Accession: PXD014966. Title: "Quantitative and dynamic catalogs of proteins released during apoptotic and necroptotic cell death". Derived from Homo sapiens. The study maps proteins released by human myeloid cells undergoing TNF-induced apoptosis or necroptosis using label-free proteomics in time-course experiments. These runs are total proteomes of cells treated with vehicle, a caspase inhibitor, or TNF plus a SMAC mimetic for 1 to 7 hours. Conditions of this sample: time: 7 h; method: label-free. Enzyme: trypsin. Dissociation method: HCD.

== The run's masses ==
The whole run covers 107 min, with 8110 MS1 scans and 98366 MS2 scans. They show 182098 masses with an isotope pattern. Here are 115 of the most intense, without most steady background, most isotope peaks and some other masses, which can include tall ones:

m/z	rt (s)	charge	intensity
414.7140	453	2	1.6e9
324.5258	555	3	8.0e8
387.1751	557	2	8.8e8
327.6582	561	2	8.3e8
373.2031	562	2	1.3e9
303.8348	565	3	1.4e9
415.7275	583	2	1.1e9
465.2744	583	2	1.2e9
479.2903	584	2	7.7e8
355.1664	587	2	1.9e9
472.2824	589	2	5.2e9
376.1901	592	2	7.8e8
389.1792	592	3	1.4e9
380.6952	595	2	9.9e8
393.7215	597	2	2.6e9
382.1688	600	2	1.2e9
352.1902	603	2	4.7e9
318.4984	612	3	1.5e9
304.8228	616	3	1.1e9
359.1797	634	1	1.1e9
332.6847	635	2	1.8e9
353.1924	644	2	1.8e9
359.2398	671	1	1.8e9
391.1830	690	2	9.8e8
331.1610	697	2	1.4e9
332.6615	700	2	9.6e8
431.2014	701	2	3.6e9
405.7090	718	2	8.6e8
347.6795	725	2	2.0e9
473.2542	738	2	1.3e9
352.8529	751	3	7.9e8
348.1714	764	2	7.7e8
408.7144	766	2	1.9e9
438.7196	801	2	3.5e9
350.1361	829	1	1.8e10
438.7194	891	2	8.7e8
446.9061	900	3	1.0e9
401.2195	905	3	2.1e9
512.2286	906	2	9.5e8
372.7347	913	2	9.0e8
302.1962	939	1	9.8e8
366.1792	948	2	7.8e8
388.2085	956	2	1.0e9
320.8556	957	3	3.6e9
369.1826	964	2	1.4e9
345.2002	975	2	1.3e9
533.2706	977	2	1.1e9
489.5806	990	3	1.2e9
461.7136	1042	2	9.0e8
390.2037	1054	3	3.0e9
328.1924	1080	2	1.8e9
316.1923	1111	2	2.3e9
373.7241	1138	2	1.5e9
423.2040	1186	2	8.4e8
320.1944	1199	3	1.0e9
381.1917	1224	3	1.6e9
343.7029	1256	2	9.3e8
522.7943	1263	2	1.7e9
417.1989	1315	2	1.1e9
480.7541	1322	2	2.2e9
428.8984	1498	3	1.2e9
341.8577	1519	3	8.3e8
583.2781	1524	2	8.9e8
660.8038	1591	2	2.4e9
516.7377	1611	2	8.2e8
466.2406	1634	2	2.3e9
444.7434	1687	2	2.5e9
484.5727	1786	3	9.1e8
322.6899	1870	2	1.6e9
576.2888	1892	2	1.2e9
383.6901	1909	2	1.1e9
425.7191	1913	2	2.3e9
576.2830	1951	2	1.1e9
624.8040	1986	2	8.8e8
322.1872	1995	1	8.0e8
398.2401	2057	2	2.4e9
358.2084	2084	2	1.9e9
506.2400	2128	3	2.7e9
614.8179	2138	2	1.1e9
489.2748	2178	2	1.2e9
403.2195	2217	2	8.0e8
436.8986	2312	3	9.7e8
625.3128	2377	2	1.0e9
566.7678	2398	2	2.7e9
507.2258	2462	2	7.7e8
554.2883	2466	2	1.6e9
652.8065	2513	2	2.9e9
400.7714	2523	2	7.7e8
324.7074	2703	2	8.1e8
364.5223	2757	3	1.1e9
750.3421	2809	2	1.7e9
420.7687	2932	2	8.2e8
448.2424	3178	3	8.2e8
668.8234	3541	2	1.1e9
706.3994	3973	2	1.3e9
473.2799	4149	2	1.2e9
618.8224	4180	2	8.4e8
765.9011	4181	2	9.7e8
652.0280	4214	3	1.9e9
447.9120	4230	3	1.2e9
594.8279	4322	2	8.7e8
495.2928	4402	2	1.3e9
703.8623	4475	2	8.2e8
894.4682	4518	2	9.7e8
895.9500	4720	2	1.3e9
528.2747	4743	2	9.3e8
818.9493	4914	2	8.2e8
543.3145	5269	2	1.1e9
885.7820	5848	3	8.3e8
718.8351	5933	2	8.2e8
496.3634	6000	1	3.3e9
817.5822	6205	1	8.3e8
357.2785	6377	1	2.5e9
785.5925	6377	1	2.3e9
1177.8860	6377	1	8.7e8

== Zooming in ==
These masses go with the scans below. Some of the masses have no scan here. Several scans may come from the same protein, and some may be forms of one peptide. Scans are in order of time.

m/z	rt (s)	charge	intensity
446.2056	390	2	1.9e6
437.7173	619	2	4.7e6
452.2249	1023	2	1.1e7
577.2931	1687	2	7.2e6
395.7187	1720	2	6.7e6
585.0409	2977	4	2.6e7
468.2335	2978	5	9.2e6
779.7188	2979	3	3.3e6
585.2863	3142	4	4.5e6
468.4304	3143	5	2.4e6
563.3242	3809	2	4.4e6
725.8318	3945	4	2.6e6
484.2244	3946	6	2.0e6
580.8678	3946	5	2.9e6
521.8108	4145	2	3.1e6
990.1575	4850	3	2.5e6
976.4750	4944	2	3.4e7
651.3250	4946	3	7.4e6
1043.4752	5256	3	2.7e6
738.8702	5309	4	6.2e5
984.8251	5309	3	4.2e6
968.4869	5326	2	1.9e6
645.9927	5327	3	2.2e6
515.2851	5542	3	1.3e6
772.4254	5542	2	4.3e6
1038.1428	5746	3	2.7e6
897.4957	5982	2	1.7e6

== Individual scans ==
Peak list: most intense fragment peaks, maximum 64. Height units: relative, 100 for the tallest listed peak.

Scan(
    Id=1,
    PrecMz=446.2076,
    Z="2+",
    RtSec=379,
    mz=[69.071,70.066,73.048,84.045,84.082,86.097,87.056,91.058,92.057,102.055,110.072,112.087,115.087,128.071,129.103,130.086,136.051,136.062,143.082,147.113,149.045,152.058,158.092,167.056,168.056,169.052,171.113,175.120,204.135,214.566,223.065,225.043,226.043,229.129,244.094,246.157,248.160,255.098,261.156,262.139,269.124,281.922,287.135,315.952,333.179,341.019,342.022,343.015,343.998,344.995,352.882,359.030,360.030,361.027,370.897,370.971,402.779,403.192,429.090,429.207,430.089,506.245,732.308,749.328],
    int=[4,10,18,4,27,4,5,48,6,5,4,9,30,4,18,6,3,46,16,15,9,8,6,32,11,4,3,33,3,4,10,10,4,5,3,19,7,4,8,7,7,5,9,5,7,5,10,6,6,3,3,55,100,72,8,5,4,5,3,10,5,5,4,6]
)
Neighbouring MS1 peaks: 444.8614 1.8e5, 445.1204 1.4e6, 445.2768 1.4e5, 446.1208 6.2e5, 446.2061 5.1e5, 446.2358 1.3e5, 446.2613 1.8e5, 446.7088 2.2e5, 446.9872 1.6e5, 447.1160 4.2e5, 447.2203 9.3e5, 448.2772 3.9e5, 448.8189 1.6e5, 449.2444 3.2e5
Candidates, best first:
1) AANEEETK (90%)
Fragment annotation:
Imm-E-H2O 84.045
Imm-K-NH3 84.082
Imm-N 87.056
Imm-E 102.055
a2 115.087
y1-H2O 129.103
y1-NH3 130.086
b2 143.082
y1 147.113
a3 229.129
y2 248.160
y4 506.245
y6-NH3 732.308
y6 749.328

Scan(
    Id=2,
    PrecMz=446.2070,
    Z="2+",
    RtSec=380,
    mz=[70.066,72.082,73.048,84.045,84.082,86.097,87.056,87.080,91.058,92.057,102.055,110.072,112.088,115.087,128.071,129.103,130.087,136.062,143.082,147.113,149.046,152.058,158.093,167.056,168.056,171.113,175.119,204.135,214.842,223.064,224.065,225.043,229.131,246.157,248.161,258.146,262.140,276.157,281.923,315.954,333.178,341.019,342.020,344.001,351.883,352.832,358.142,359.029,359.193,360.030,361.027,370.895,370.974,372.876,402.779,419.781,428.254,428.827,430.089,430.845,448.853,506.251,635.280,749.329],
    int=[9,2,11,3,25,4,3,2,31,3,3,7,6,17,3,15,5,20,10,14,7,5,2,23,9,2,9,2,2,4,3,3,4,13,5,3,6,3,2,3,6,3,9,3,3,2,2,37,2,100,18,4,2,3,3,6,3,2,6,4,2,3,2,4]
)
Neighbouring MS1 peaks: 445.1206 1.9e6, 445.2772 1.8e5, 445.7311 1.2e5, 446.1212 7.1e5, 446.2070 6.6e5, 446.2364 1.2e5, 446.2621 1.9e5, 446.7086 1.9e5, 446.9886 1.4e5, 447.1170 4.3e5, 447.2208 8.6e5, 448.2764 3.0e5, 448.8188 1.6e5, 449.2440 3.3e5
Same precursor as scan 1 and at about the same time. Shared peaks include that scan's b2, y1, y2, y4 and y6.
Candidates, best first:
1) AANEEETK (90%)
Fragment annotation:
Imm-E-H2O 84.045
Imm-K-NH3 84.082
Imm-N 87.056
Imm-E 102.055
a2 115.087
y1-H2O 129.103
y1-NH3 130.087
b2 143.082
y1 147.113
a3 229.131
y2 248.161
y3-H2O 359.193
y4 506.251
y5 635.280
y6 749.329

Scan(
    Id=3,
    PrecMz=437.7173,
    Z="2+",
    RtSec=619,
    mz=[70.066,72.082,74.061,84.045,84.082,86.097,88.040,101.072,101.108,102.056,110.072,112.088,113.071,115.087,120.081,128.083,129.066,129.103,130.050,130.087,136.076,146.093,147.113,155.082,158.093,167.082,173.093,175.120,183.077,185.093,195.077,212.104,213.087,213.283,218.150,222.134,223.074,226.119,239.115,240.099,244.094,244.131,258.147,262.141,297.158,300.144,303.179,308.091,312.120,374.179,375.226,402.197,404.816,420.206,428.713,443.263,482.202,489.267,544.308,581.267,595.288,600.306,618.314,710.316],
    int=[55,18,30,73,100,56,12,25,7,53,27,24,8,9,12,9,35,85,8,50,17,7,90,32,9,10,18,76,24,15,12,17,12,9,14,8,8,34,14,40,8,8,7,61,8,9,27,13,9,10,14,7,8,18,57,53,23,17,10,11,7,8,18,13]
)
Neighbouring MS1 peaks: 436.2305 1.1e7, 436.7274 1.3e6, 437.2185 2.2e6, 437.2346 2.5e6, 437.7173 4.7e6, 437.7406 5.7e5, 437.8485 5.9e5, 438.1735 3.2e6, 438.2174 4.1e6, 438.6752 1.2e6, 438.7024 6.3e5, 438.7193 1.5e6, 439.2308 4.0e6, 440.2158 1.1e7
Candidates, best first:
1) QQENIDK (99%)
Fragment annotation:
Imm-E-H2O 84.045
Imm-K-NH3 84.082
Imm-L/I 86.097
Imm-D 88.040
a1 101.072
Imm-K 101.108
Imm-E 102.056
y1-H2O 129.103
y1-NH3 130.087
y1 147.113
b2-H2O 239.115
b2-NH3 240.099
y2-H2O 244.131
y2 262.141
y3 375.226
prec-H2O++ 428.713
b4-H2O 482.202
y4 489.267
b5-H2O 595.288
y5-H2O 600.306
y5 618.314
b6-H2O 710.316

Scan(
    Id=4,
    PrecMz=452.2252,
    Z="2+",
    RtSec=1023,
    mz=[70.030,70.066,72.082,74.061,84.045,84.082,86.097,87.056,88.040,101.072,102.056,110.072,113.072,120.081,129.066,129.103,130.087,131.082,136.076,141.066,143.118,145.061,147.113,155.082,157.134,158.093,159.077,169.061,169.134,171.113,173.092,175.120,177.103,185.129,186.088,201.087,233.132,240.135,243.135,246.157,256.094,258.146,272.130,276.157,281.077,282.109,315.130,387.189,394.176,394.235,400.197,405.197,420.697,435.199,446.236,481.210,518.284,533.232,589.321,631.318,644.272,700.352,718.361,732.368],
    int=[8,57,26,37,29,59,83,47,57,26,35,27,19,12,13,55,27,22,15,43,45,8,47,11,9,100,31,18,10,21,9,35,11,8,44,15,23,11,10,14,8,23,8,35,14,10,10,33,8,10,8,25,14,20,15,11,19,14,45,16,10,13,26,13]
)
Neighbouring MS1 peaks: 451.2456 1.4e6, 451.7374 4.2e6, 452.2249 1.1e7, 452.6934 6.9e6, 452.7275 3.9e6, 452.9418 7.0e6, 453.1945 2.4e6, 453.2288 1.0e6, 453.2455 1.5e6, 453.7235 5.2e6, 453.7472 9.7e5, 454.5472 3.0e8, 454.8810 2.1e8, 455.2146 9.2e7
Candidates, best first:
1) NAEALEEK (99%)
Fragment annotation:
Imm-E-H2O 84.045
Imm-K-NH3 84.082
Imm-L/I 86.097
a1 87.056
Imm-E 102.056
y1-H2O 129.103
y1-NH3 130.087
y1 147.113
a2 158.093
b2-NH3 169.061
b2 186.088
y2-H2O 258.146
y2 276.157
b3 315.130
y3-H2O 387.189
y3 405.197
y4 518.284
y5 589.321
y6-H2O 700.352
y6 718.361

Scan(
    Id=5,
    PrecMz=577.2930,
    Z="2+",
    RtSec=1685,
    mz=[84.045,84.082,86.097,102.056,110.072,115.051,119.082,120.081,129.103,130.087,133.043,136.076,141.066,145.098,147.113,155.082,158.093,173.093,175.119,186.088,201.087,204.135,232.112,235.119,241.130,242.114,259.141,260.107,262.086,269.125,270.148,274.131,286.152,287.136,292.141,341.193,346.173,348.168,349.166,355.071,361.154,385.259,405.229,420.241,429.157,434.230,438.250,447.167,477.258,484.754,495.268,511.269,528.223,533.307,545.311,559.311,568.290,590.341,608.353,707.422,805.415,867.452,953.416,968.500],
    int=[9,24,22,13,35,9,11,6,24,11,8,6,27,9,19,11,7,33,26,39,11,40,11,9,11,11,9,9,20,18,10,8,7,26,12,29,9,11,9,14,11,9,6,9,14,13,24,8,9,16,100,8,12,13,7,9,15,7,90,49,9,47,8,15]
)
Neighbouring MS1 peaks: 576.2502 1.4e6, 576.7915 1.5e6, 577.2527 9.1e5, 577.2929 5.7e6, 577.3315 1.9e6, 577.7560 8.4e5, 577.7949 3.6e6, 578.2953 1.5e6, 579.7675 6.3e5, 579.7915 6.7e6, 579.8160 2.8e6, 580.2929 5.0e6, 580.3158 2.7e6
Candidates, best first:
1) GGATC[Carbamidomethyl]VLGPHGK (99%)
Fragment annotation:
Imm-K-NH3 84.082
Imm-L/I 86.097
Imm-H 110.072
b2 115.051
y1-H2O 129.103
y1-NH3 130.087
Imm-C(cam) 133.043
internal AT-CO 145.098
y1 147.113
internal GP 155.082
a3 158.093
internal AT 173.093
b3 186.088
y2 204.135
internal C[Carbamidomethyl]V-CO 232.112
internal PH 235.119
a4 259.141
internal C[Carbamidomethyl]V 260.107
internal TC[Carbamidomethyl] 262.086
b4-H2O 269.125
b4 287.136
internal GPH 292.141
y3 341.193
internal TC[Carbamidomethyl]V 361.154
internal LGPH 405.229
b5-H2O 429.157
y8++ 434.230
y4 438.250
b5 447.167
y9++ 484.754
y5 495.268
y10-H2O++ 511.269
b6-H2O 528.223
prec-H2O++ 568.290
y6 608.353
y7 707.422
y8 867.452
y9 968.500

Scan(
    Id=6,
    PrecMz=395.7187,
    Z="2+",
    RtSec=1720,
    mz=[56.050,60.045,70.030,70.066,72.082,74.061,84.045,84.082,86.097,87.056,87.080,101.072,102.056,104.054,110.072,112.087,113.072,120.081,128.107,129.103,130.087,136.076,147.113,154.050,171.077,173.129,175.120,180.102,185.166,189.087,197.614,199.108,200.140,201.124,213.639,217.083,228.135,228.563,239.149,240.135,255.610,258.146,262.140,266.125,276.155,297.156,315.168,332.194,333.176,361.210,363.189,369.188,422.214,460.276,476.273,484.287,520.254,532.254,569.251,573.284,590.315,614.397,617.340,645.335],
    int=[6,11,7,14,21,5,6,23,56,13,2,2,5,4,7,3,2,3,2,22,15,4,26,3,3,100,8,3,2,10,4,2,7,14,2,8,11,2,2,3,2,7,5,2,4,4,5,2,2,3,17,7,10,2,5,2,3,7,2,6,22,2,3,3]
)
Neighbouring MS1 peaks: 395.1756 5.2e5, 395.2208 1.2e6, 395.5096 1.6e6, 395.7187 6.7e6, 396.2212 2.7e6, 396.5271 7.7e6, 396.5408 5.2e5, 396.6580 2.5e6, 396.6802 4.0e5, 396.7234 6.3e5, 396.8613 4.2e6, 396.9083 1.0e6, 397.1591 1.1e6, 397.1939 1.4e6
Candidates, best first:
1) SLNLSEK (99%)
Fragment annotation:
a1 60.045
Imm-E-H2O 84.045
Imm-K-NH3 84.082
Imm-L/I 86.097
Imm-N 87.056
Imm-E 102.056
y1-H2O 129.103
y1-NH3 130.087
y1 147.113
a2 173.129
internal SE-CO 189.087
internal LN-CO 200.140
b2 201.124
internal SE 217.083
internal LN 228.135
y2-H2O 258.146
y2 276.155
b3-H2O 297.156
b3 315.168
y3 363.189
y4 476.273
y5-NH3 573.284
y5 590.315

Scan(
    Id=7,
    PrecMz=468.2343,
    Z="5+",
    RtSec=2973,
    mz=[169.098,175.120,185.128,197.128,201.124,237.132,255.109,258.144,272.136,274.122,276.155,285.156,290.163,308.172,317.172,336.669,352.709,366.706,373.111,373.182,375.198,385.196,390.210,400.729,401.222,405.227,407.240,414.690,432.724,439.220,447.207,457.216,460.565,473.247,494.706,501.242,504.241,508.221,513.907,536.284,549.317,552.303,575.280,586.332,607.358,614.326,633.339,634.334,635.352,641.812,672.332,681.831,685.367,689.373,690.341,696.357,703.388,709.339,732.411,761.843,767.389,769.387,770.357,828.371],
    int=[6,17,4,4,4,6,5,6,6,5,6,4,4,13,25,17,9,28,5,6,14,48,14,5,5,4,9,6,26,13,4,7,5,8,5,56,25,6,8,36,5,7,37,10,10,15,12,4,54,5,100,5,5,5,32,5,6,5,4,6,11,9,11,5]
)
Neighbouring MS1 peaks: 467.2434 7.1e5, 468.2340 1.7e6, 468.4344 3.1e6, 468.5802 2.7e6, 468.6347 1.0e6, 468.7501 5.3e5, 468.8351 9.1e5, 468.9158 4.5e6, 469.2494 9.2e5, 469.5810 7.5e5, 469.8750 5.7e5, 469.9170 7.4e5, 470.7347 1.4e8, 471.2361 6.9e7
Candidates, best first:
1) DRTQIAIC[Carbamidomethyl]PNNHEVHIYEK (99%)
Fragment annotation:
internal IA 185.128
b2-NH3 255.109
y2-H2O 258.144
b2 272.136
internal IC[Carbamidomethyl] 274.122
y2 276.155
y5-NH3++ 336.669
b3 373.182
y3 439.220
y11+++ 460.565
a4 473.247
b4 501.242
y12+++ 513.907
y4 552.303
y14+++ 575.280
a5 586.332
b5 614.326
y10++ 641.812
y5-NH3 672.332
y11-NH3++ 681.831
b6 685.367
y11++ 690.341
y12-NH3++ 761.843
y12++ 770.357
Further peaks fit a co-eluting peptide: GIHVEVPPAEAER/3 at m/z 468.58, with y1 175.120, b3 308.172, y3 375.198, b4 407.240, y4 504.241, b5 536.284, b6 635.352, y7 769.387

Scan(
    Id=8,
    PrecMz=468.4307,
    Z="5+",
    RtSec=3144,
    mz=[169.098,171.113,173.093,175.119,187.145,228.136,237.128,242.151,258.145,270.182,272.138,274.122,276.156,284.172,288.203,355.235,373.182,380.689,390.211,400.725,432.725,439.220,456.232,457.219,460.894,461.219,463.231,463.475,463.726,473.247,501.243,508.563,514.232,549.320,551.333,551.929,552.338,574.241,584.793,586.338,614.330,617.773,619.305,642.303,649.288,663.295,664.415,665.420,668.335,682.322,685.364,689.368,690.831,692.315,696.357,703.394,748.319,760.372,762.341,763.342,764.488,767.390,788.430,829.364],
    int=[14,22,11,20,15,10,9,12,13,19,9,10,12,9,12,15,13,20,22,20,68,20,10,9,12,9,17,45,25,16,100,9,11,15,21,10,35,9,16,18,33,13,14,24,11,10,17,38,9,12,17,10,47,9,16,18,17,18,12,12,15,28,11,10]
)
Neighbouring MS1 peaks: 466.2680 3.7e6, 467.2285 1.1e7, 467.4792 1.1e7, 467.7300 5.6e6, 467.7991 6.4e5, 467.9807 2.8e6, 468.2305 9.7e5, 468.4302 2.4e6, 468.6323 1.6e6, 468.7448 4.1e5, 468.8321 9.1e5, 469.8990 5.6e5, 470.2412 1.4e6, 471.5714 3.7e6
Relative to scan 7, this peptide measures about 0.98 Da heavier. The peaks in common include scan 7's b2, b3, b4, b5, b6, y2 and y3. Shifted by that mass, divided by the ion's charge: scan 7's y10++ to 642.303, y11++ to 690.831, y11+++ to 460.894, y12+++ to 514.232.
Candidates, best first:
1) DRTQIAIC[Carbamidomethyl]PN[Deamidated]NHEVHIYEK (85%)
2) DRTQIAIC[Carbamidomethyl]PNN[Deamidated]HEVHIYEK (15%)
Fragment annotation for the leading candidate:
y2-H2O 258.145
b2 272.138
y2 276.156
b3 373.182
y3 439.220
y11+++ 460.894
a4 473.247
b4 501.243
y12+++ 514.232
y13+++ 551.929
y9++ 584.793
b5 614.330
y10++ 642.303
b6-NH3 668.335
y11-NH3++ 682.322
b6 685.364
y5 689.368
y11++ 690.831
y12-NH3++ 762.341
y6 788.430

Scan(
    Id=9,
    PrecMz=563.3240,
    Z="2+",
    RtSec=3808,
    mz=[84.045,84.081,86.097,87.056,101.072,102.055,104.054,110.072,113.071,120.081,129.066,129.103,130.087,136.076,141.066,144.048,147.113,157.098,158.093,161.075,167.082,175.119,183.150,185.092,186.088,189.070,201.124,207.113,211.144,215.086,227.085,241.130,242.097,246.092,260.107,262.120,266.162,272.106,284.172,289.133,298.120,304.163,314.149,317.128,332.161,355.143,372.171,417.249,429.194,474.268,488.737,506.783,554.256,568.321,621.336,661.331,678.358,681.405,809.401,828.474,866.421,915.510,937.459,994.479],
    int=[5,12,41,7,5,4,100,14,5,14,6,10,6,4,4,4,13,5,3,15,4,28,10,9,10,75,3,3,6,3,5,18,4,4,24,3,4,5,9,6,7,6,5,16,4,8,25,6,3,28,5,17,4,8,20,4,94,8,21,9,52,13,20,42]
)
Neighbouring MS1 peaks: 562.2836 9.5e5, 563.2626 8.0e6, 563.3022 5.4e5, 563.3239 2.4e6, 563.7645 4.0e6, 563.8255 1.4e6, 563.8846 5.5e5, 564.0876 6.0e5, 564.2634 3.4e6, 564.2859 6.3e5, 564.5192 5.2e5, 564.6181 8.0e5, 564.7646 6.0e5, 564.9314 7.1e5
Candidates, best first:
1) LPSFLANVHK (99%)
Fragment annotation:
Imm-K-NH3 84.081
Imm-L/I 86.097
Imm-N 87.056
Imm-H 110.072
Imm-F 120.081
y1-H2O 129.103
y1-NH3 130.087
y1 147.113
a2 183.150
b2 211.144
y2-H2O 266.162
y2 284.172
y9++ 506.783
y5 568.321
y6 681.405
y7 828.474
y8 915.510
Further peaks fit a co-eluting peptide: MGAGMGFGLER/2 at m/z 563.26, with y1 175.119, b2 189.070, b3 260.107, y2 304.163, b4 317.128, y3 417.249, y4 474.268, y5 621.336, y6 678.358, y7 809.401, y8 866.421, y9 937.459, y10 994.479

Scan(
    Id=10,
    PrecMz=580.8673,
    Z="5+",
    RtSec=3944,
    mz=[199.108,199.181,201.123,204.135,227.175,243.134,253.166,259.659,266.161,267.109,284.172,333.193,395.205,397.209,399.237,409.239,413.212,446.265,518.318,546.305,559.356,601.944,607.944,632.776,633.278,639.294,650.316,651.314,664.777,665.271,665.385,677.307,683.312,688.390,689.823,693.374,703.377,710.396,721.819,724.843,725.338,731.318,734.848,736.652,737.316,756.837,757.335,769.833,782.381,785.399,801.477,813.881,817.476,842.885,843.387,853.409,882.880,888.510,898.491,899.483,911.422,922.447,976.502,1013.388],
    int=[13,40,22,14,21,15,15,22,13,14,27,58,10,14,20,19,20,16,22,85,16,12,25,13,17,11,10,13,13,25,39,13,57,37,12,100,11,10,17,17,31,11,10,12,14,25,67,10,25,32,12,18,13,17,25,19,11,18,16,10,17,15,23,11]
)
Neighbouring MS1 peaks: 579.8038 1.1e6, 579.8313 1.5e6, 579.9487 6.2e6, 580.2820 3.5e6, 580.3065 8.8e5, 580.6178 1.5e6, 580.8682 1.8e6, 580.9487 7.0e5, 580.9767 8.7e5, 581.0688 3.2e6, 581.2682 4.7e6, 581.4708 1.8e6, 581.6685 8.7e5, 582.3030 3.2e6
Candidates, best first:
1) LREFFC[Carbamidomethyl]PEHSEC[Carbamidomethyl]IC[Carbamidomethyl]HIC[Carbamidomethyl]LVEHK (99%)
Fragment annotation:
b2-NH3 253.166
y2-H2O 266.161
y2 284.172
y3-H2O 395.205
b3 399.237
y3 413.212
b4 546.305
y14+++ 607.944
y16+++ 683.312
b5 693.374
y11++ 734.848
y17+++ 736.652
y6 785.399
y13++ 842.885
y13++ iso1 843.387
b6 853.409
y7 898.491
y14++ 911.422

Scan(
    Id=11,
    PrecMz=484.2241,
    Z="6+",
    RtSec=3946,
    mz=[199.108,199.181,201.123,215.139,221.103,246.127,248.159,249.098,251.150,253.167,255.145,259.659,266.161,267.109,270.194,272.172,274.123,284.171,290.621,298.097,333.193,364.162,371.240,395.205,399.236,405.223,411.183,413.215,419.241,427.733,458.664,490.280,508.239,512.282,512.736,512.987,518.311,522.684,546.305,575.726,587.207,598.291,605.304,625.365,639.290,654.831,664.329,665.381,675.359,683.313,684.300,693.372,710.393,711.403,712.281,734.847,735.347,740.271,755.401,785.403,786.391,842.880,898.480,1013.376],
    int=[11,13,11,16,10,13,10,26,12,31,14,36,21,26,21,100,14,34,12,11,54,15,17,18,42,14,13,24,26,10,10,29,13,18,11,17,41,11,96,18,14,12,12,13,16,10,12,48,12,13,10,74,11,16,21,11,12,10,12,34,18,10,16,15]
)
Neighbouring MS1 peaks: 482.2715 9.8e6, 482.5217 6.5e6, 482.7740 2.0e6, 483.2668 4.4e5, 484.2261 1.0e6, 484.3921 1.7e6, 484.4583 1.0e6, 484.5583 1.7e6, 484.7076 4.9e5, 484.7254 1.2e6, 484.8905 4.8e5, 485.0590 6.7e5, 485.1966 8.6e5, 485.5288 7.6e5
The same neutral mass as scan 10, at another charge and at about the same time. Shared peaks include that scan's b5, y2, y3, y6, y7, y11++, y13++ and y16+++.
Candidates, best first:
1) LREFFC[Carbamidomethyl]PEHSEC[Carbamidomethyl]IC[Carbamidomethyl]HIC[Carbamidomethyl]LVEHK (99%)
Fragment annotation:
b2-NH3 253.167
y2-H2O 266.161
b2 270.194
y2 284.171
internal PEH 364.162
a3 371.240
y3-H2O 395.205
b3 399.236
internal IC[Carbamidomethyl]H 411.183
y3 413.215
y4 512.282
a4 518.311
b4 546.305
y9++ 598.291
y5 625.365
y10++ 654.831
a5 665.381
b5-H2O 675.359
y16+++ 683.313
b5 693.372
y11++ 734.847
y11++ iso1 735.347
internal PEHSEC[Carbamidomethyl] 740.271
y6 785.403
y13++ 842.880
y7 898.480

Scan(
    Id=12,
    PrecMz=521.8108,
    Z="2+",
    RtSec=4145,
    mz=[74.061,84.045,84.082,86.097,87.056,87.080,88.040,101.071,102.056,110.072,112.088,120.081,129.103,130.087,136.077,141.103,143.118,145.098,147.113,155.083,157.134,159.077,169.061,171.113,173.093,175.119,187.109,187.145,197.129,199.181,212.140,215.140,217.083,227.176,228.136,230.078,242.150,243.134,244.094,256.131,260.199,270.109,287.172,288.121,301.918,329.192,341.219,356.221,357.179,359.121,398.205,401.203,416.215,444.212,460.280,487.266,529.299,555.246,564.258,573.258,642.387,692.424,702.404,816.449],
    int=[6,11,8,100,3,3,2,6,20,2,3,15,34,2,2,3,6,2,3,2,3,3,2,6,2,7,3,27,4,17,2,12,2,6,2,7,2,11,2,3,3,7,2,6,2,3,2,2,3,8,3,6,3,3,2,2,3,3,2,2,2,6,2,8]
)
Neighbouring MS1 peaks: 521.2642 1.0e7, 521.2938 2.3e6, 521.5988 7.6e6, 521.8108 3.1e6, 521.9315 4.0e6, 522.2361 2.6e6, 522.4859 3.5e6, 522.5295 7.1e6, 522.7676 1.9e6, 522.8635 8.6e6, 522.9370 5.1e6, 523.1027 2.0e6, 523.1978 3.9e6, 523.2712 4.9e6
Candidates, best first:
1) ILNELAELK (99%)
Fragment annotation:
Imm-E-H2O 84.045
Imm-K-NH3 84.082
Imm-L/I 86.097
Imm-N 87.056
Imm-E 102.056
y1-H2O 129.103
y1-NH3 130.087
y1 147.113
a2 199.181
b2 227.176
y2 260.199
b3 341.219
internal LNE 357.179
y4 460.280
y6 702.404
y7 816.449

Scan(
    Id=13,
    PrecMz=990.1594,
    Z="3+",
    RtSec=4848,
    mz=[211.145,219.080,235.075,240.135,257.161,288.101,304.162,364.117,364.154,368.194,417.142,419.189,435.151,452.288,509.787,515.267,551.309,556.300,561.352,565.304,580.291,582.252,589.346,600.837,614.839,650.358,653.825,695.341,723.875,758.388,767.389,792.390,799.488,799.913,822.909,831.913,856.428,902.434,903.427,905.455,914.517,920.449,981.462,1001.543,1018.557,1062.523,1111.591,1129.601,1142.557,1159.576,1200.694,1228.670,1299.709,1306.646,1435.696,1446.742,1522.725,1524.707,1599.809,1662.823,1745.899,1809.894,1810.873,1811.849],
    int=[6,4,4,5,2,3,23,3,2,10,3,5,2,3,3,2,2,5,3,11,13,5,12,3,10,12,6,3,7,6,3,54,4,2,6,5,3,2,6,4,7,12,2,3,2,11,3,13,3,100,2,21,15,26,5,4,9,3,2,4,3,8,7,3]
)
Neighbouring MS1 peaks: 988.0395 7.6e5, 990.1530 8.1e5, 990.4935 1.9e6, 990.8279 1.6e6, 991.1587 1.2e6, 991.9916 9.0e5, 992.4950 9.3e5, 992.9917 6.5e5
Candidates, best first:
1) PLIQHPIDSQVAM[Oxidation]SEFPAAQPLYDER (99%)
Fragment annotation:
b2 211.145
internal AM[Oxidation] 219.080
internal M[Oxidation]S 235.075
internal PAA 240.135
y2 304.162
internal M[Oxidation]SE 364.117
internal PAAQ 368.194
y3 419.189
b4 452.288
b10-H2O++ 556.300
a5 561.352
b10++ 565.304
y10++ 580.291
y4 582.252
b5 589.346
b11++ 614.839
b12++ 650.358
y11++ 653.825
y5 695.341
b13++ 723.875
b14-H2O++ 758.388
b14++ 767.389
y6 792.390
b7 799.488
b15-H2O++ 822.909
b15++ 831.913
y7-H2O 902.434
y7-NH3 903.427
b16++ 905.455
b8 914.517
y7 920.449
b9 1001.543
y9 1062.523
b10-H2O 1111.591
b10 1129.601
y10-NH3 1142.557
y10 1159.576
b11 1228.670
b12 1299.709
y11 1306.646
y12 1435.696
b13 1446.742
y13 1522.725
b15 1662.823
b16-CH4SO 1745.899
b16 1809.894

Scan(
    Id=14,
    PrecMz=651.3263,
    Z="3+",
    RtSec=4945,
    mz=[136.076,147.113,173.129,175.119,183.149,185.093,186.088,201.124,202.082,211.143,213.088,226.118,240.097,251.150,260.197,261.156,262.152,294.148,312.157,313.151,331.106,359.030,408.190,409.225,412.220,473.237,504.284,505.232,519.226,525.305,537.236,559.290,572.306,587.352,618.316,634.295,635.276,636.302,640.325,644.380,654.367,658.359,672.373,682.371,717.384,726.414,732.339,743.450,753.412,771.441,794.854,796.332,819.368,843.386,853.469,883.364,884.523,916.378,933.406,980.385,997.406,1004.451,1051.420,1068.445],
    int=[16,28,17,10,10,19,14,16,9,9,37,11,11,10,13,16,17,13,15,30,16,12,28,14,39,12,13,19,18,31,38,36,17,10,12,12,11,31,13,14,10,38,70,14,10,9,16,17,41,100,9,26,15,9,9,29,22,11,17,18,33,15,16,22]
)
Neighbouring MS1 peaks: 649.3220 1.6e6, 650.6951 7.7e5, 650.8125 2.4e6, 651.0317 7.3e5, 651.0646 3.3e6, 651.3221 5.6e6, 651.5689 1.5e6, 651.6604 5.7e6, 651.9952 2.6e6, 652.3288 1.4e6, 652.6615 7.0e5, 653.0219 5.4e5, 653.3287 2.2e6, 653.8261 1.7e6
Candidates, best first:
1) LPSGAVFVIANSC[Carbamidomethyl]VEM[Oxidation]NK (99%)
Fragment annotation:
y1 147.113
a2 183.149
internal PS 185.093
internal AN 186.088
internal NS 202.082
b2 211.143
y2 261.156
internal PSGA 313.151
y3 408.190
internal PSGAV 412.220
y4-CH4SO 473.237
y4-H2O 519.226
b6 525.305
y4 537.236
internal PSGAVF 559.290
y5-CH4SO 572.306
y5 636.302
a7 644.380
b7-H2O 654.367
b7 672.373
y6-CH4SO 732.339
a8 743.450
b8 771.441
y6 796.332
y7-CH4SO 819.368
y7 883.364
b9 884.523
y8-CH4SO 933.406
y8-NH3 980.385
y8 997.406
y9-CH4SO 1004.451
y9-NH3 1051.420
y9 1068.445

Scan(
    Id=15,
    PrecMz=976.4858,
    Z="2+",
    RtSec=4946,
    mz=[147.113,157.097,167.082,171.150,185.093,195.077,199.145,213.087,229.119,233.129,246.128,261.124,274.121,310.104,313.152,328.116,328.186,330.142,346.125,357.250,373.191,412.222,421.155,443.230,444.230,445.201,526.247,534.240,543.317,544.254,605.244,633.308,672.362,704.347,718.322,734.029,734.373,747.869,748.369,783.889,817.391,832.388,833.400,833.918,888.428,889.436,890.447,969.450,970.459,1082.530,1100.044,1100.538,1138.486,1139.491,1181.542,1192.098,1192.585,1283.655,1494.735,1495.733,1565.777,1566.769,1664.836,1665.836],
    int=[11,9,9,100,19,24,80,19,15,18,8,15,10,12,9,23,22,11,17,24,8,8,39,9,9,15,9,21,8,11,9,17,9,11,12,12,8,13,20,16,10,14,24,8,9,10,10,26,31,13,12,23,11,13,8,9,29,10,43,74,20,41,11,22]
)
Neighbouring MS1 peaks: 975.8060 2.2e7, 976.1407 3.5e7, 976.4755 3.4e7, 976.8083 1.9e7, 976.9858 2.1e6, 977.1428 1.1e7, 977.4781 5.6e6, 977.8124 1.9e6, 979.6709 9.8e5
Candidates, best first:
1) LPSGAVFVIANSC[Carbamidomethyl]VEM[Oxidation]NK (60%)
Fragment annotation:
y1 147.113
b7 672.362
y10 1181.542
Further peaks fit a co-eluting peptide: VVETDPSPYC[Carbamidomethyl]IVAPDTVIHC[Carbamidomethyl]EGEPIK/3 at m/z 975.81, with b2 199.145, b3 328.186, y3 357.250, y5 543.317, y7 832.388, y8 969.450, y9 1082.530, y13 1494.735, y15 1664.836

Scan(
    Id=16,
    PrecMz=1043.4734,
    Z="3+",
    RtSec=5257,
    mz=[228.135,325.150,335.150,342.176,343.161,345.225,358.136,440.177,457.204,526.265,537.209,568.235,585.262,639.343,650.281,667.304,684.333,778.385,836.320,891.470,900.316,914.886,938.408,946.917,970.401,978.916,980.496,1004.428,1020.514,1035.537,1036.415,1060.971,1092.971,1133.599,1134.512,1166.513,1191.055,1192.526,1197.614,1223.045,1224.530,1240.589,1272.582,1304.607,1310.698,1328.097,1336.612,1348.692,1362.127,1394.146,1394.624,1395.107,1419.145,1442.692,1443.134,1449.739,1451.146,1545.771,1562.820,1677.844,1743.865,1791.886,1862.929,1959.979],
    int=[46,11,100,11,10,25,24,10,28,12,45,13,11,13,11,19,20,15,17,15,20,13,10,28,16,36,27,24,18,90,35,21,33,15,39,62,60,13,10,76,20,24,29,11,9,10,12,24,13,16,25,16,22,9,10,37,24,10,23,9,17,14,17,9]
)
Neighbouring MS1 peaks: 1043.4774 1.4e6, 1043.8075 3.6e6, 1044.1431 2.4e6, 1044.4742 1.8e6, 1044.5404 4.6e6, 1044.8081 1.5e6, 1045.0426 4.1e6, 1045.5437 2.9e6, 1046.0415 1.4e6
Candidates, best first:
1) NLNDQVLFIDQGNRPLFEDM[Oxidation]TDSDC[Carbamidomethyl]R (99%)
Fragment annotation:
b2 228.135
b3-NH3 325.150
y2 335.150
b3 342.176
internal LND 343.161
internal NDQ 358.136
b4-NH3 440.177
b4 457.204
y4 537.209
b5-NH3 568.235
b5 585.262
b6-NH3 667.304
b6 684.333
y7-CH4SO 836.320
y7 900.316
y15++ 914.886
y16-CH4SO++ 946.917
y16-NH3++ 970.401
y16++ 978.916
y18-CH4SO++ 1060.971
y18++ 1092.971
y19-CH4SO++ 1134.512
y19++ 1166.513
y20-CH4SO++ 1191.055
y20++ 1223.045
y21-CH4SO++ 1240.589
y21++ 1272.582
y22-CH4SO++ 1304.607
y22-NH3++ 1328.097
y22++ 1336.612
y24-CH4SO++ 1419.145
y24++ 1451.146

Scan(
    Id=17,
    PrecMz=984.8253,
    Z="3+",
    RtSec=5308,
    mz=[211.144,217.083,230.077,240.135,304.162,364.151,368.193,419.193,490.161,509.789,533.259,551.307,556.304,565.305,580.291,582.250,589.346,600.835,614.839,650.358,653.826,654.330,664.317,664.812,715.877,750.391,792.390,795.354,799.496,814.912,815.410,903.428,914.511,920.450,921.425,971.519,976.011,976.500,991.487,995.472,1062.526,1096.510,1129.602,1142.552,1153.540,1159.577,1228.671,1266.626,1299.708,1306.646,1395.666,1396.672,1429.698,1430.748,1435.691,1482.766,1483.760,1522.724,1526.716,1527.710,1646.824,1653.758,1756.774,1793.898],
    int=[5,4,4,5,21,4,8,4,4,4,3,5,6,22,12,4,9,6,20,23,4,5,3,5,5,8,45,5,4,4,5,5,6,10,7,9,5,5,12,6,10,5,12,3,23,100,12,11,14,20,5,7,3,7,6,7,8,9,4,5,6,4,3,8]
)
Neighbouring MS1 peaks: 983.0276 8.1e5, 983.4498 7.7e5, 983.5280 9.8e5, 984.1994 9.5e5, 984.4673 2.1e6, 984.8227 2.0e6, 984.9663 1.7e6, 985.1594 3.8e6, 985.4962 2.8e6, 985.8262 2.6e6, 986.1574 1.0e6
Relative to scan 13, the neutral mass is about 16.00 Da lighter. Shared peaks include scan 13's y7, y9, y10, y10++, y11, y11++, y12 and y13. Shifted by that mass, divided by the ion's charge: scan 13's b13 to 1430.748, b13++ to 715.877, b15 to 1646.824, b16 to 1793.898.
Candidates, best first:
1) PLIQHPIDSQVAMSEFPAAQPLYDER (99%)
Fragment annotation:
b2 211.144
internal SE 217.083
internal PAA 240.135
y2 304.162
internal SEF 364.151
internal PAAQ 368.193
y3 419.193
b10-H2O++ 556.304
b10++ 565.305
y10++ 580.291
y4 582.250
b5 589.346
b11++ 614.839
b12++ 650.358
y11++ 653.826
y11++ iso1 654.330
b13++ 715.877
b14-H2O++ 750.391
y6 792.390
b15-H2O++ 814.912
b15-NH3++ 815.410
y7-NH3 903.428
b8 914.511
y7 920.450
y8 991.487
y9 1062.526
b10 1129.602
y10-NH3 1142.552
y10 1159.577
b11 1228.671
b12 1299.708
y11 1306.646
b13 1430.748
y12 1435.691
y13 1522.724
b15 1646.824
y14 1653.758
b16 1793.898

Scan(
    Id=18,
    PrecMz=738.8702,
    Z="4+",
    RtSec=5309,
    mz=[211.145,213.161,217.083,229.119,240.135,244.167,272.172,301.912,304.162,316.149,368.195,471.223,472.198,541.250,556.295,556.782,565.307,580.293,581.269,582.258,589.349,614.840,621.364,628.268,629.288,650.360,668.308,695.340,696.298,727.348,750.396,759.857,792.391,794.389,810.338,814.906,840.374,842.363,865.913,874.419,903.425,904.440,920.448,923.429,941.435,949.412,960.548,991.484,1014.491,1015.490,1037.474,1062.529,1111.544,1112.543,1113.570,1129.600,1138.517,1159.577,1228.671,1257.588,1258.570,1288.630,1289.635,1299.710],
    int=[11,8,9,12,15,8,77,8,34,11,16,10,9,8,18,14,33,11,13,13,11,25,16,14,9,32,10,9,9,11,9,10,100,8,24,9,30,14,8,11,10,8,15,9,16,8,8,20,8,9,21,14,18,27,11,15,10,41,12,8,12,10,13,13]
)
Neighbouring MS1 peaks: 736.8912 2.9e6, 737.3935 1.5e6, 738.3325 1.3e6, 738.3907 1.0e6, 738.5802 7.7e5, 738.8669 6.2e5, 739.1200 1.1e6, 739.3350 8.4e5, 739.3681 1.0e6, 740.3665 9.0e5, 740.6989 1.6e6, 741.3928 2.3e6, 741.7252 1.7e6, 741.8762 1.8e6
The same neutral mass as scan 17, at another charge and at about the same time. Shared peaks include scan 17's y2, y4, y6, y7, y8, y9, y10 and y10++.
Candidates, best first:
1) PLIQHPIDSQVAMSEFPAAQPLYDER (99%)
Fragment annotation:
b2 211.145
internal SE 217.083
internal ID 229.119
internal PAA 240.135
y2 304.162
internal IDS 316.149
internal PAAQ 368.195
b10-H2O++ 556.295
b10++ 565.307
y10++ 580.293
y4 582.258
b5 589.349
b11++ 614.840
b12++ 650.360
y5 695.340
b14-H2O++ 750.396
y6 792.391
b15-H2O++ 814.906
y7-NH3 903.425
y7 920.448
y8 991.484
y9 1062.529
b10 1129.600
y10 1159.577
b11 1228.671
y11-H2O 1288.630
y11-NH3 1289.635
b12 1299.710

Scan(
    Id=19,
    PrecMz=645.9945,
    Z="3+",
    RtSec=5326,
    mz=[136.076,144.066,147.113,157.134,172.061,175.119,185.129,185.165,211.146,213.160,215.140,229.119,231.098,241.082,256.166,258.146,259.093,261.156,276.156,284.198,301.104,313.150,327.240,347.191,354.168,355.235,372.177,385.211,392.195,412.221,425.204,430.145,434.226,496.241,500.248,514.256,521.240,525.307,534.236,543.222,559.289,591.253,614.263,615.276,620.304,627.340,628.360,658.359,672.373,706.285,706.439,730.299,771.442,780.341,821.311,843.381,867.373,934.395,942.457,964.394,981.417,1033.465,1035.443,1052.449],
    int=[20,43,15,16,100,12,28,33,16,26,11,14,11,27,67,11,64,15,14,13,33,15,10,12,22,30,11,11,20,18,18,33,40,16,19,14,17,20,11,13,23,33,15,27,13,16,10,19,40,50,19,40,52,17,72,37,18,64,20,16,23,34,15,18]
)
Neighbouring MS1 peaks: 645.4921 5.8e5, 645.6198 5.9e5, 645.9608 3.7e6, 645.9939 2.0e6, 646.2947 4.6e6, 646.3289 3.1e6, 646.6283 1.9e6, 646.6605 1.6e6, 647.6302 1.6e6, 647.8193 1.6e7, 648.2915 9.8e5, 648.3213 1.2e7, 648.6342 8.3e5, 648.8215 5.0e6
Compared with scan 14, this peptide measures about 16.00 Da lighter. Recurring here: scan 14's b2, b6, b7, b8, y1 and y2. Moved by the same mass: that scan's y3 to 392.195, y4 to 521.240, y5 to 620.304, y6 to 780.341, y7 to 867.373.
Candidates, best first:
1) LPSGAVFVIANSC[Carbamidomethyl]VEMNK (99%)
Fragment annotation:
y1 147.113
b2 211.146
y2 261.156
y3 392.195
y4 521.240
b6 525.307
y5 620.304
b7 672.373
b8 771.442
y6 780.341
y7 867.373
y8-NH3 964.394
y8 981.417
y9 1052.449

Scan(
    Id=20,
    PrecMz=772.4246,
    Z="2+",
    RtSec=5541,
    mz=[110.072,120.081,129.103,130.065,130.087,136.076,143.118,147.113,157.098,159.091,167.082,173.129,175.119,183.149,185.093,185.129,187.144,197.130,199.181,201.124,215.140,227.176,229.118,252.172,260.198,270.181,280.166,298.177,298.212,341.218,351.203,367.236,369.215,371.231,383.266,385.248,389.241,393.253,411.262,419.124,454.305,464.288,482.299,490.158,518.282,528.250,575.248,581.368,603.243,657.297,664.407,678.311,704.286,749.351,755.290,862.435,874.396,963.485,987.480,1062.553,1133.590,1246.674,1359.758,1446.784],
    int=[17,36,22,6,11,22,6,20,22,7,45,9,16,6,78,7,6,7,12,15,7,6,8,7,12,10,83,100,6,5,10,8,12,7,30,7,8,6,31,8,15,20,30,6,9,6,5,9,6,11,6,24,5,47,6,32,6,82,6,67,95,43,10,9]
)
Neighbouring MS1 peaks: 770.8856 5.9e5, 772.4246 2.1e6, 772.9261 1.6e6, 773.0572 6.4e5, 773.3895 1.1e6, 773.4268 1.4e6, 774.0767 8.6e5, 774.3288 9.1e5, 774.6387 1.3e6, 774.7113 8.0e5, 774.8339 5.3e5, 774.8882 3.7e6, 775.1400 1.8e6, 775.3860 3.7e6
Candidates, best first:
1) PSIIAVTLAC[Carbamidomethyl]EELK (99%)
Fragment annotation:
y1-H2O 129.103
y1-NH3 130.087
y1 147.113
a2 157.098
b2-H2O 167.082
internal SI-CO 173.129
b2 185.093
internal IA 185.129
internal TL-CO 187.144
internal TL-H2O 197.130
internal II-CO 199.181
internal SI 201.124
internal TL 215.140
internal II 227.176
y2 260.198
a3 270.181
b3-H2O 280.166
b3 298.177
internal IIA 298.212
y3-H2O 371.231
a4 383.266
internal SIIA 385.248
y3 389.241
b4-H2O 393.253
b4 411.262
internal C[Carbamidomethyl]EE 419.124
a5 454.305
b5-H2O 464.288
b5 482.299
y4 518.282
b6 581.368
b7-H2O 664.407
y5 678.311
y6 749.351
y7 862.435
y8 963.485
y9 1062.553
y10 1133.590
y11 1246.674
y12 1359.758
y13 1446.784

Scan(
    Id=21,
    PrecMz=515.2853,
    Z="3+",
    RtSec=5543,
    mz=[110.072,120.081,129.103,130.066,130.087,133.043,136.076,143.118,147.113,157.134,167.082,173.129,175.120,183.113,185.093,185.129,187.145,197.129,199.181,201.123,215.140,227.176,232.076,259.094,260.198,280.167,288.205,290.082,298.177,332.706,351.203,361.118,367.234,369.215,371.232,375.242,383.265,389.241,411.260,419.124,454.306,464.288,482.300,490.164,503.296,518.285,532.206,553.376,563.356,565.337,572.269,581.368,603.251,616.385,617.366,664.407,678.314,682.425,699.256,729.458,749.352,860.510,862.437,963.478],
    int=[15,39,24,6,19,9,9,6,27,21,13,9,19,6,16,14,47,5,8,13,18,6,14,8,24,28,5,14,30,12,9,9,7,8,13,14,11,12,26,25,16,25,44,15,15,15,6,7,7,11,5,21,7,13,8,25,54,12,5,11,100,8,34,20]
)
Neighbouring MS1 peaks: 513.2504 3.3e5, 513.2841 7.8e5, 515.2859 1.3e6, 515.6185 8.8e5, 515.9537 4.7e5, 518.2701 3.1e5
Same neutral mass as scan 20, at another charge and at about the same time. Shared peaks include that scan's y1, y2, y3, y4, y5, y6, y7 and y8.
Candidates, best first:
1) PSIIAVTLAC[Carbamidomethyl]EELK (99%)
Fragment annotation:
y1-H2O 129.103
y1-NH3 130.087
Imm-C(cam) 133.043
y1 147.113
internal IA-CO 157.134
b2-H2O 167.082
internal SI-CO 173.129
internal SI-H2O 183.113
b2 185.093
internal IA 185.129
internal TL-CO 187.145
internal TL-H2O 197.129
internal II-CO 199.181
internal SI 201.123
internal TL 215.140
internal II 227.176
internal AC[Carbamidomethyl] 232.076
internal EE 259.094
y2 260.198
b3-H2O 280.167
internal C[Carbamidomethyl]E 290.082
b3 298.177
internal AC[Carbamidomethyl]E 361.118
y3-H2O 371.232
a4 383.265
y3 389.241
b4 411.260
internal C[Carbamidomethyl]EE 419.124
a5 454.306
b5-H2O 464.288
b5 482.300
internal AC[Carbamidomethyl]EE 490.164
y4 518.285
internal C[Carbamidomethyl]EEL 532.206
a6 553.376
b6-H2O 563.356
b6 581.368
b7-H2O 664.407
y5 678.314
y6 749.352
y7 862.437
y8 963.478

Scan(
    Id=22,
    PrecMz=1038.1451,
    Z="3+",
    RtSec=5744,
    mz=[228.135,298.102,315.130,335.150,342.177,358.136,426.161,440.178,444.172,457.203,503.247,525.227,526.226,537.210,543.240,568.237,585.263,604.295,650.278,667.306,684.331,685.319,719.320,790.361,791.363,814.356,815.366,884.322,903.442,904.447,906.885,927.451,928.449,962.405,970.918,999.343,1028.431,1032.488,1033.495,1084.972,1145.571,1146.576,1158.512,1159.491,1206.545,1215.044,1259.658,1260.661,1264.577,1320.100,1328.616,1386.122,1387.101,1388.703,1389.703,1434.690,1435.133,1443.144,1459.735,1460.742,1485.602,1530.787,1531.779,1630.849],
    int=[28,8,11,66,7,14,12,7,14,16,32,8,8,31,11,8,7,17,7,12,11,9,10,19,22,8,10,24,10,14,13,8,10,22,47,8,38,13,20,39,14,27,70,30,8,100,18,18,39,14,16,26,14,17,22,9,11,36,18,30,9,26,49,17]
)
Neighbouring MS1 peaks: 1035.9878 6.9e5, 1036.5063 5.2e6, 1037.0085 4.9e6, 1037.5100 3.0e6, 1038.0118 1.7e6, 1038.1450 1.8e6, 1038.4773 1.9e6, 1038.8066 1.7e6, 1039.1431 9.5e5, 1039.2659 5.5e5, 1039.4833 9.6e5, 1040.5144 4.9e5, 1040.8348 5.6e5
Compared with scan 16, the neutral mass is about 15.98 Da lighter. Shared peaks include that scan's b2, b3, b4, b5, b6, y2 and y4. Shifted by that mass, divided by the ion's charge: that scan's y7 to 884.322, y15++ to 906.885, y16++ to 970.918, y18++ to 1084.972, y19++ to 1158.512.
Candidates, best first:
1) NLNDQVLFIDQGNRPLFEDMTDSDC[Carbamidomethyl]R (99%)
Fragment annotation:
b2 228.135
y2 335.150
b3 342.177
internal NDQ 358.136
b4-NH3 440.178
b4 457.203
y4 537.210
b5-NH3 568.237
b5 585.263
b6-NH3 667.306
b6 684.331
y7 884.322
y15++ 906.885
b8-NH3 927.451
b8-NH3 iso1 928.449
y16-NH3++ 962.405
y16++ 970.918
y8 999.343
y17++ 1028.431
y18++ 1084.972
y19++ 1158.512
y20-NH3++ 1206.545
y20++ 1215.044
y21++ 1264.577
y22-NH3++ 1320.100
y22++ 1328.616
y23++ 1386.122
y24++ 1443.144
y12 1485.602

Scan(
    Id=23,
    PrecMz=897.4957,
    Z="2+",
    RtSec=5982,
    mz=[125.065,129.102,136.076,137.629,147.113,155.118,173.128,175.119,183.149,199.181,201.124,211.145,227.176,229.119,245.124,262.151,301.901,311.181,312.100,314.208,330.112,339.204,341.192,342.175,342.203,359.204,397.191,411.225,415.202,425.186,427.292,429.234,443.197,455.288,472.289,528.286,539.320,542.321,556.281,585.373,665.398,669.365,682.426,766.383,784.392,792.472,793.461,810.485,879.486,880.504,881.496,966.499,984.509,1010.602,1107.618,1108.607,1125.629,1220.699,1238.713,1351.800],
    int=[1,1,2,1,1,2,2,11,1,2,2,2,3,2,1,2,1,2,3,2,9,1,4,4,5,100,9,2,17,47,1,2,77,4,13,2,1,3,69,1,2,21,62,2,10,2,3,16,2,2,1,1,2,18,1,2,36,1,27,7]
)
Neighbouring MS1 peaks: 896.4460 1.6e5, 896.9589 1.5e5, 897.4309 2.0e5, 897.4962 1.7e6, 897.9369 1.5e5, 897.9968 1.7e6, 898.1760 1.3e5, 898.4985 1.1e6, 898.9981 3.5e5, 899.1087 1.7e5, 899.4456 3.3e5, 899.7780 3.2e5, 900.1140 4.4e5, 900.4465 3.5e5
Candidates, best first:
1) C[Pyro-carbamidomethyl]VSLLLDLSQPLLPSR (70%)
Fragment annotation:
internal SL-CO 173.128
y1 175.119
internal PL-CO 183.149
internal LL-CO 199.181
internal SL 201.124
internal PL 211.145
internal LL 227.176
internal LD 229.119
y2-NH3 245.124
y2 262.151
b3-H2O 312.100
internal SLL 314.208
b3 330.112
internal QPL 339.204
y3-H2O 341.192
y3-NH3 342.175
internal LLD 342.203
y3 359.204
a4 415.202
b4-H2O 425.186
internal SLLL 427.292
internal LDLS 429.234
b4 443.197
internal LLLD 455.288
y4 472.289
a5 528.286
b5 556.281
y5 585.373
y6-NH3 665.398
b6 669.365
y6 682.426
b7-H2O 766.383
b7 784.392
y7-H2O 792.472
y7-NH3 793.461
y7 810.485
b9-H2O 966.499
b9 984.509
y9 1010.602
y10-H2O 1107.618
y10-NH3 1108.607
y10 1125.629
y11-H2O 1220.699
y11 1238.713
y12 1351.800

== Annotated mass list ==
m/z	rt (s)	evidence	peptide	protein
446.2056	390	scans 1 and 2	AANEEETK	DIAPH2
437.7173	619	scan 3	QQENIDK	DIAPH2
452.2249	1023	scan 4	NAEALEEK	DIAPH2
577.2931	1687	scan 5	GGATC[Carbamidomethyl]VLGPHGK	CD93
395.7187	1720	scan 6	SLNLSEK	DIAPH2
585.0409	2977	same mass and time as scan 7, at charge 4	DRTQIAIC[Carbamidomethyl]PNNHEVHIYEK	ARPC1B
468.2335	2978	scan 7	DRTQIAIC[Carbamidomethyl]PNNHEVHIYEK	ARPC1B
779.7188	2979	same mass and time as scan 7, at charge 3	DRTQIAIC[Carbamidomethyl]PNNHEVHIYEK	ARPC1B
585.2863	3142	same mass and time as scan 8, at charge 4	DRTQIAIC[Carbamidomethyl]PN[Deamidated]NHEVHIYEK (site uncertain)	ARPC1B
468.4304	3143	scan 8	DRTQIAIC[Carbamidomethyl]PN[Deamidated]NHEVHIYEK (site uncertain)	ARPC1B
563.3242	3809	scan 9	LPSFLANVHK	GALK2
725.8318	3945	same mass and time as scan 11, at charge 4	LREFFC[Carbamidomethyl]PEHSEC[Carbamidomethyl]IC[Carbamidomethyl]HIC[Carbamidomethyl]LVEHK	TRIM25
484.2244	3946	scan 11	LREFFC[Carbamidomethyl]PEHSEC[Carbamidomethyl]IC[Carbamidomethyl]HIC[Carbamidomethyl]LVEHK	TRIM25
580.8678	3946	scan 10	LREFFC[Carbamidomethyl]PEHSEC[Carbamidomethyl]IC[Carbamidomethyl]HIC[Carbamidomethyl]LVEHK	TRIM25
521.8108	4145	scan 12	ILNELAELK	DIAPH2
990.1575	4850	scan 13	PLIQHPIDSQVAM[Oxidation]SEFPAAQPLYDER	DIAPH2
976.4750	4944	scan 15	LPSGAVFVIANSC[Carbamidomethyl]VEM[Oxidation]NK (uncertain)	GALK2, if the peptide is right
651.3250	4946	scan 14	LPSGAVFVIANSC[Carbamidomethyl]VEM[Oxidation]NK	GALK2
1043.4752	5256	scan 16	NLNDQVLFIDQGNRPLFEDM[Oxidation]TDSDC[Carbamidomethyl]R	IL18
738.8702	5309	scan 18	PLIQHPIDSQVAMSEFPAAQPLYDER	DIAPH2
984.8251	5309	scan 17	PLIQHPIDSQVAMSEFPAAQPLYDER	DIAPH2
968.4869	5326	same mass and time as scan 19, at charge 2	LPSGAVFVIANSC[Carbamidomethyl]VEMNK	GALK2
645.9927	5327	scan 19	LPSGAVFVIANSC[Carbamidomethyl]VEMNK	GALK2
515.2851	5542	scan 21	PSIIAVTLAC[Carbamidomethyl]EELK	DIAPH2
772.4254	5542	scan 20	PSIIAVTLAC[Carbamidomethyl]EELK	DIAPH2
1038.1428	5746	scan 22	NLNDQVLFIDQGNRPLFEDMTDSDC[Carbamidomethyl]R	IL18
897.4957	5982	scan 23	C[Pyro-carbamidomethyl]VSLLLDLSQPLLPSR (uncertain)	CD93, if the peptide is right

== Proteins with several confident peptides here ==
- Scans 1, 2, 3, 4, 6, 12, 13, 17, 18, 20 and 21: 7 peptides of Protein diaphanous homolog 2 (DIAPH2, O60879). These scans cover residues 32-39, 72-104, 221-227, 687-694, 760-768 and 812-825 of its 1101 residues.
- Scans 9, 14 and 19: 2 peptides of N-acetylgalactosamine kinase (GALK2, Q01415). These scans cover residues 217-234 and 417-426 of its 458 residues. Scan 15 may belong here too.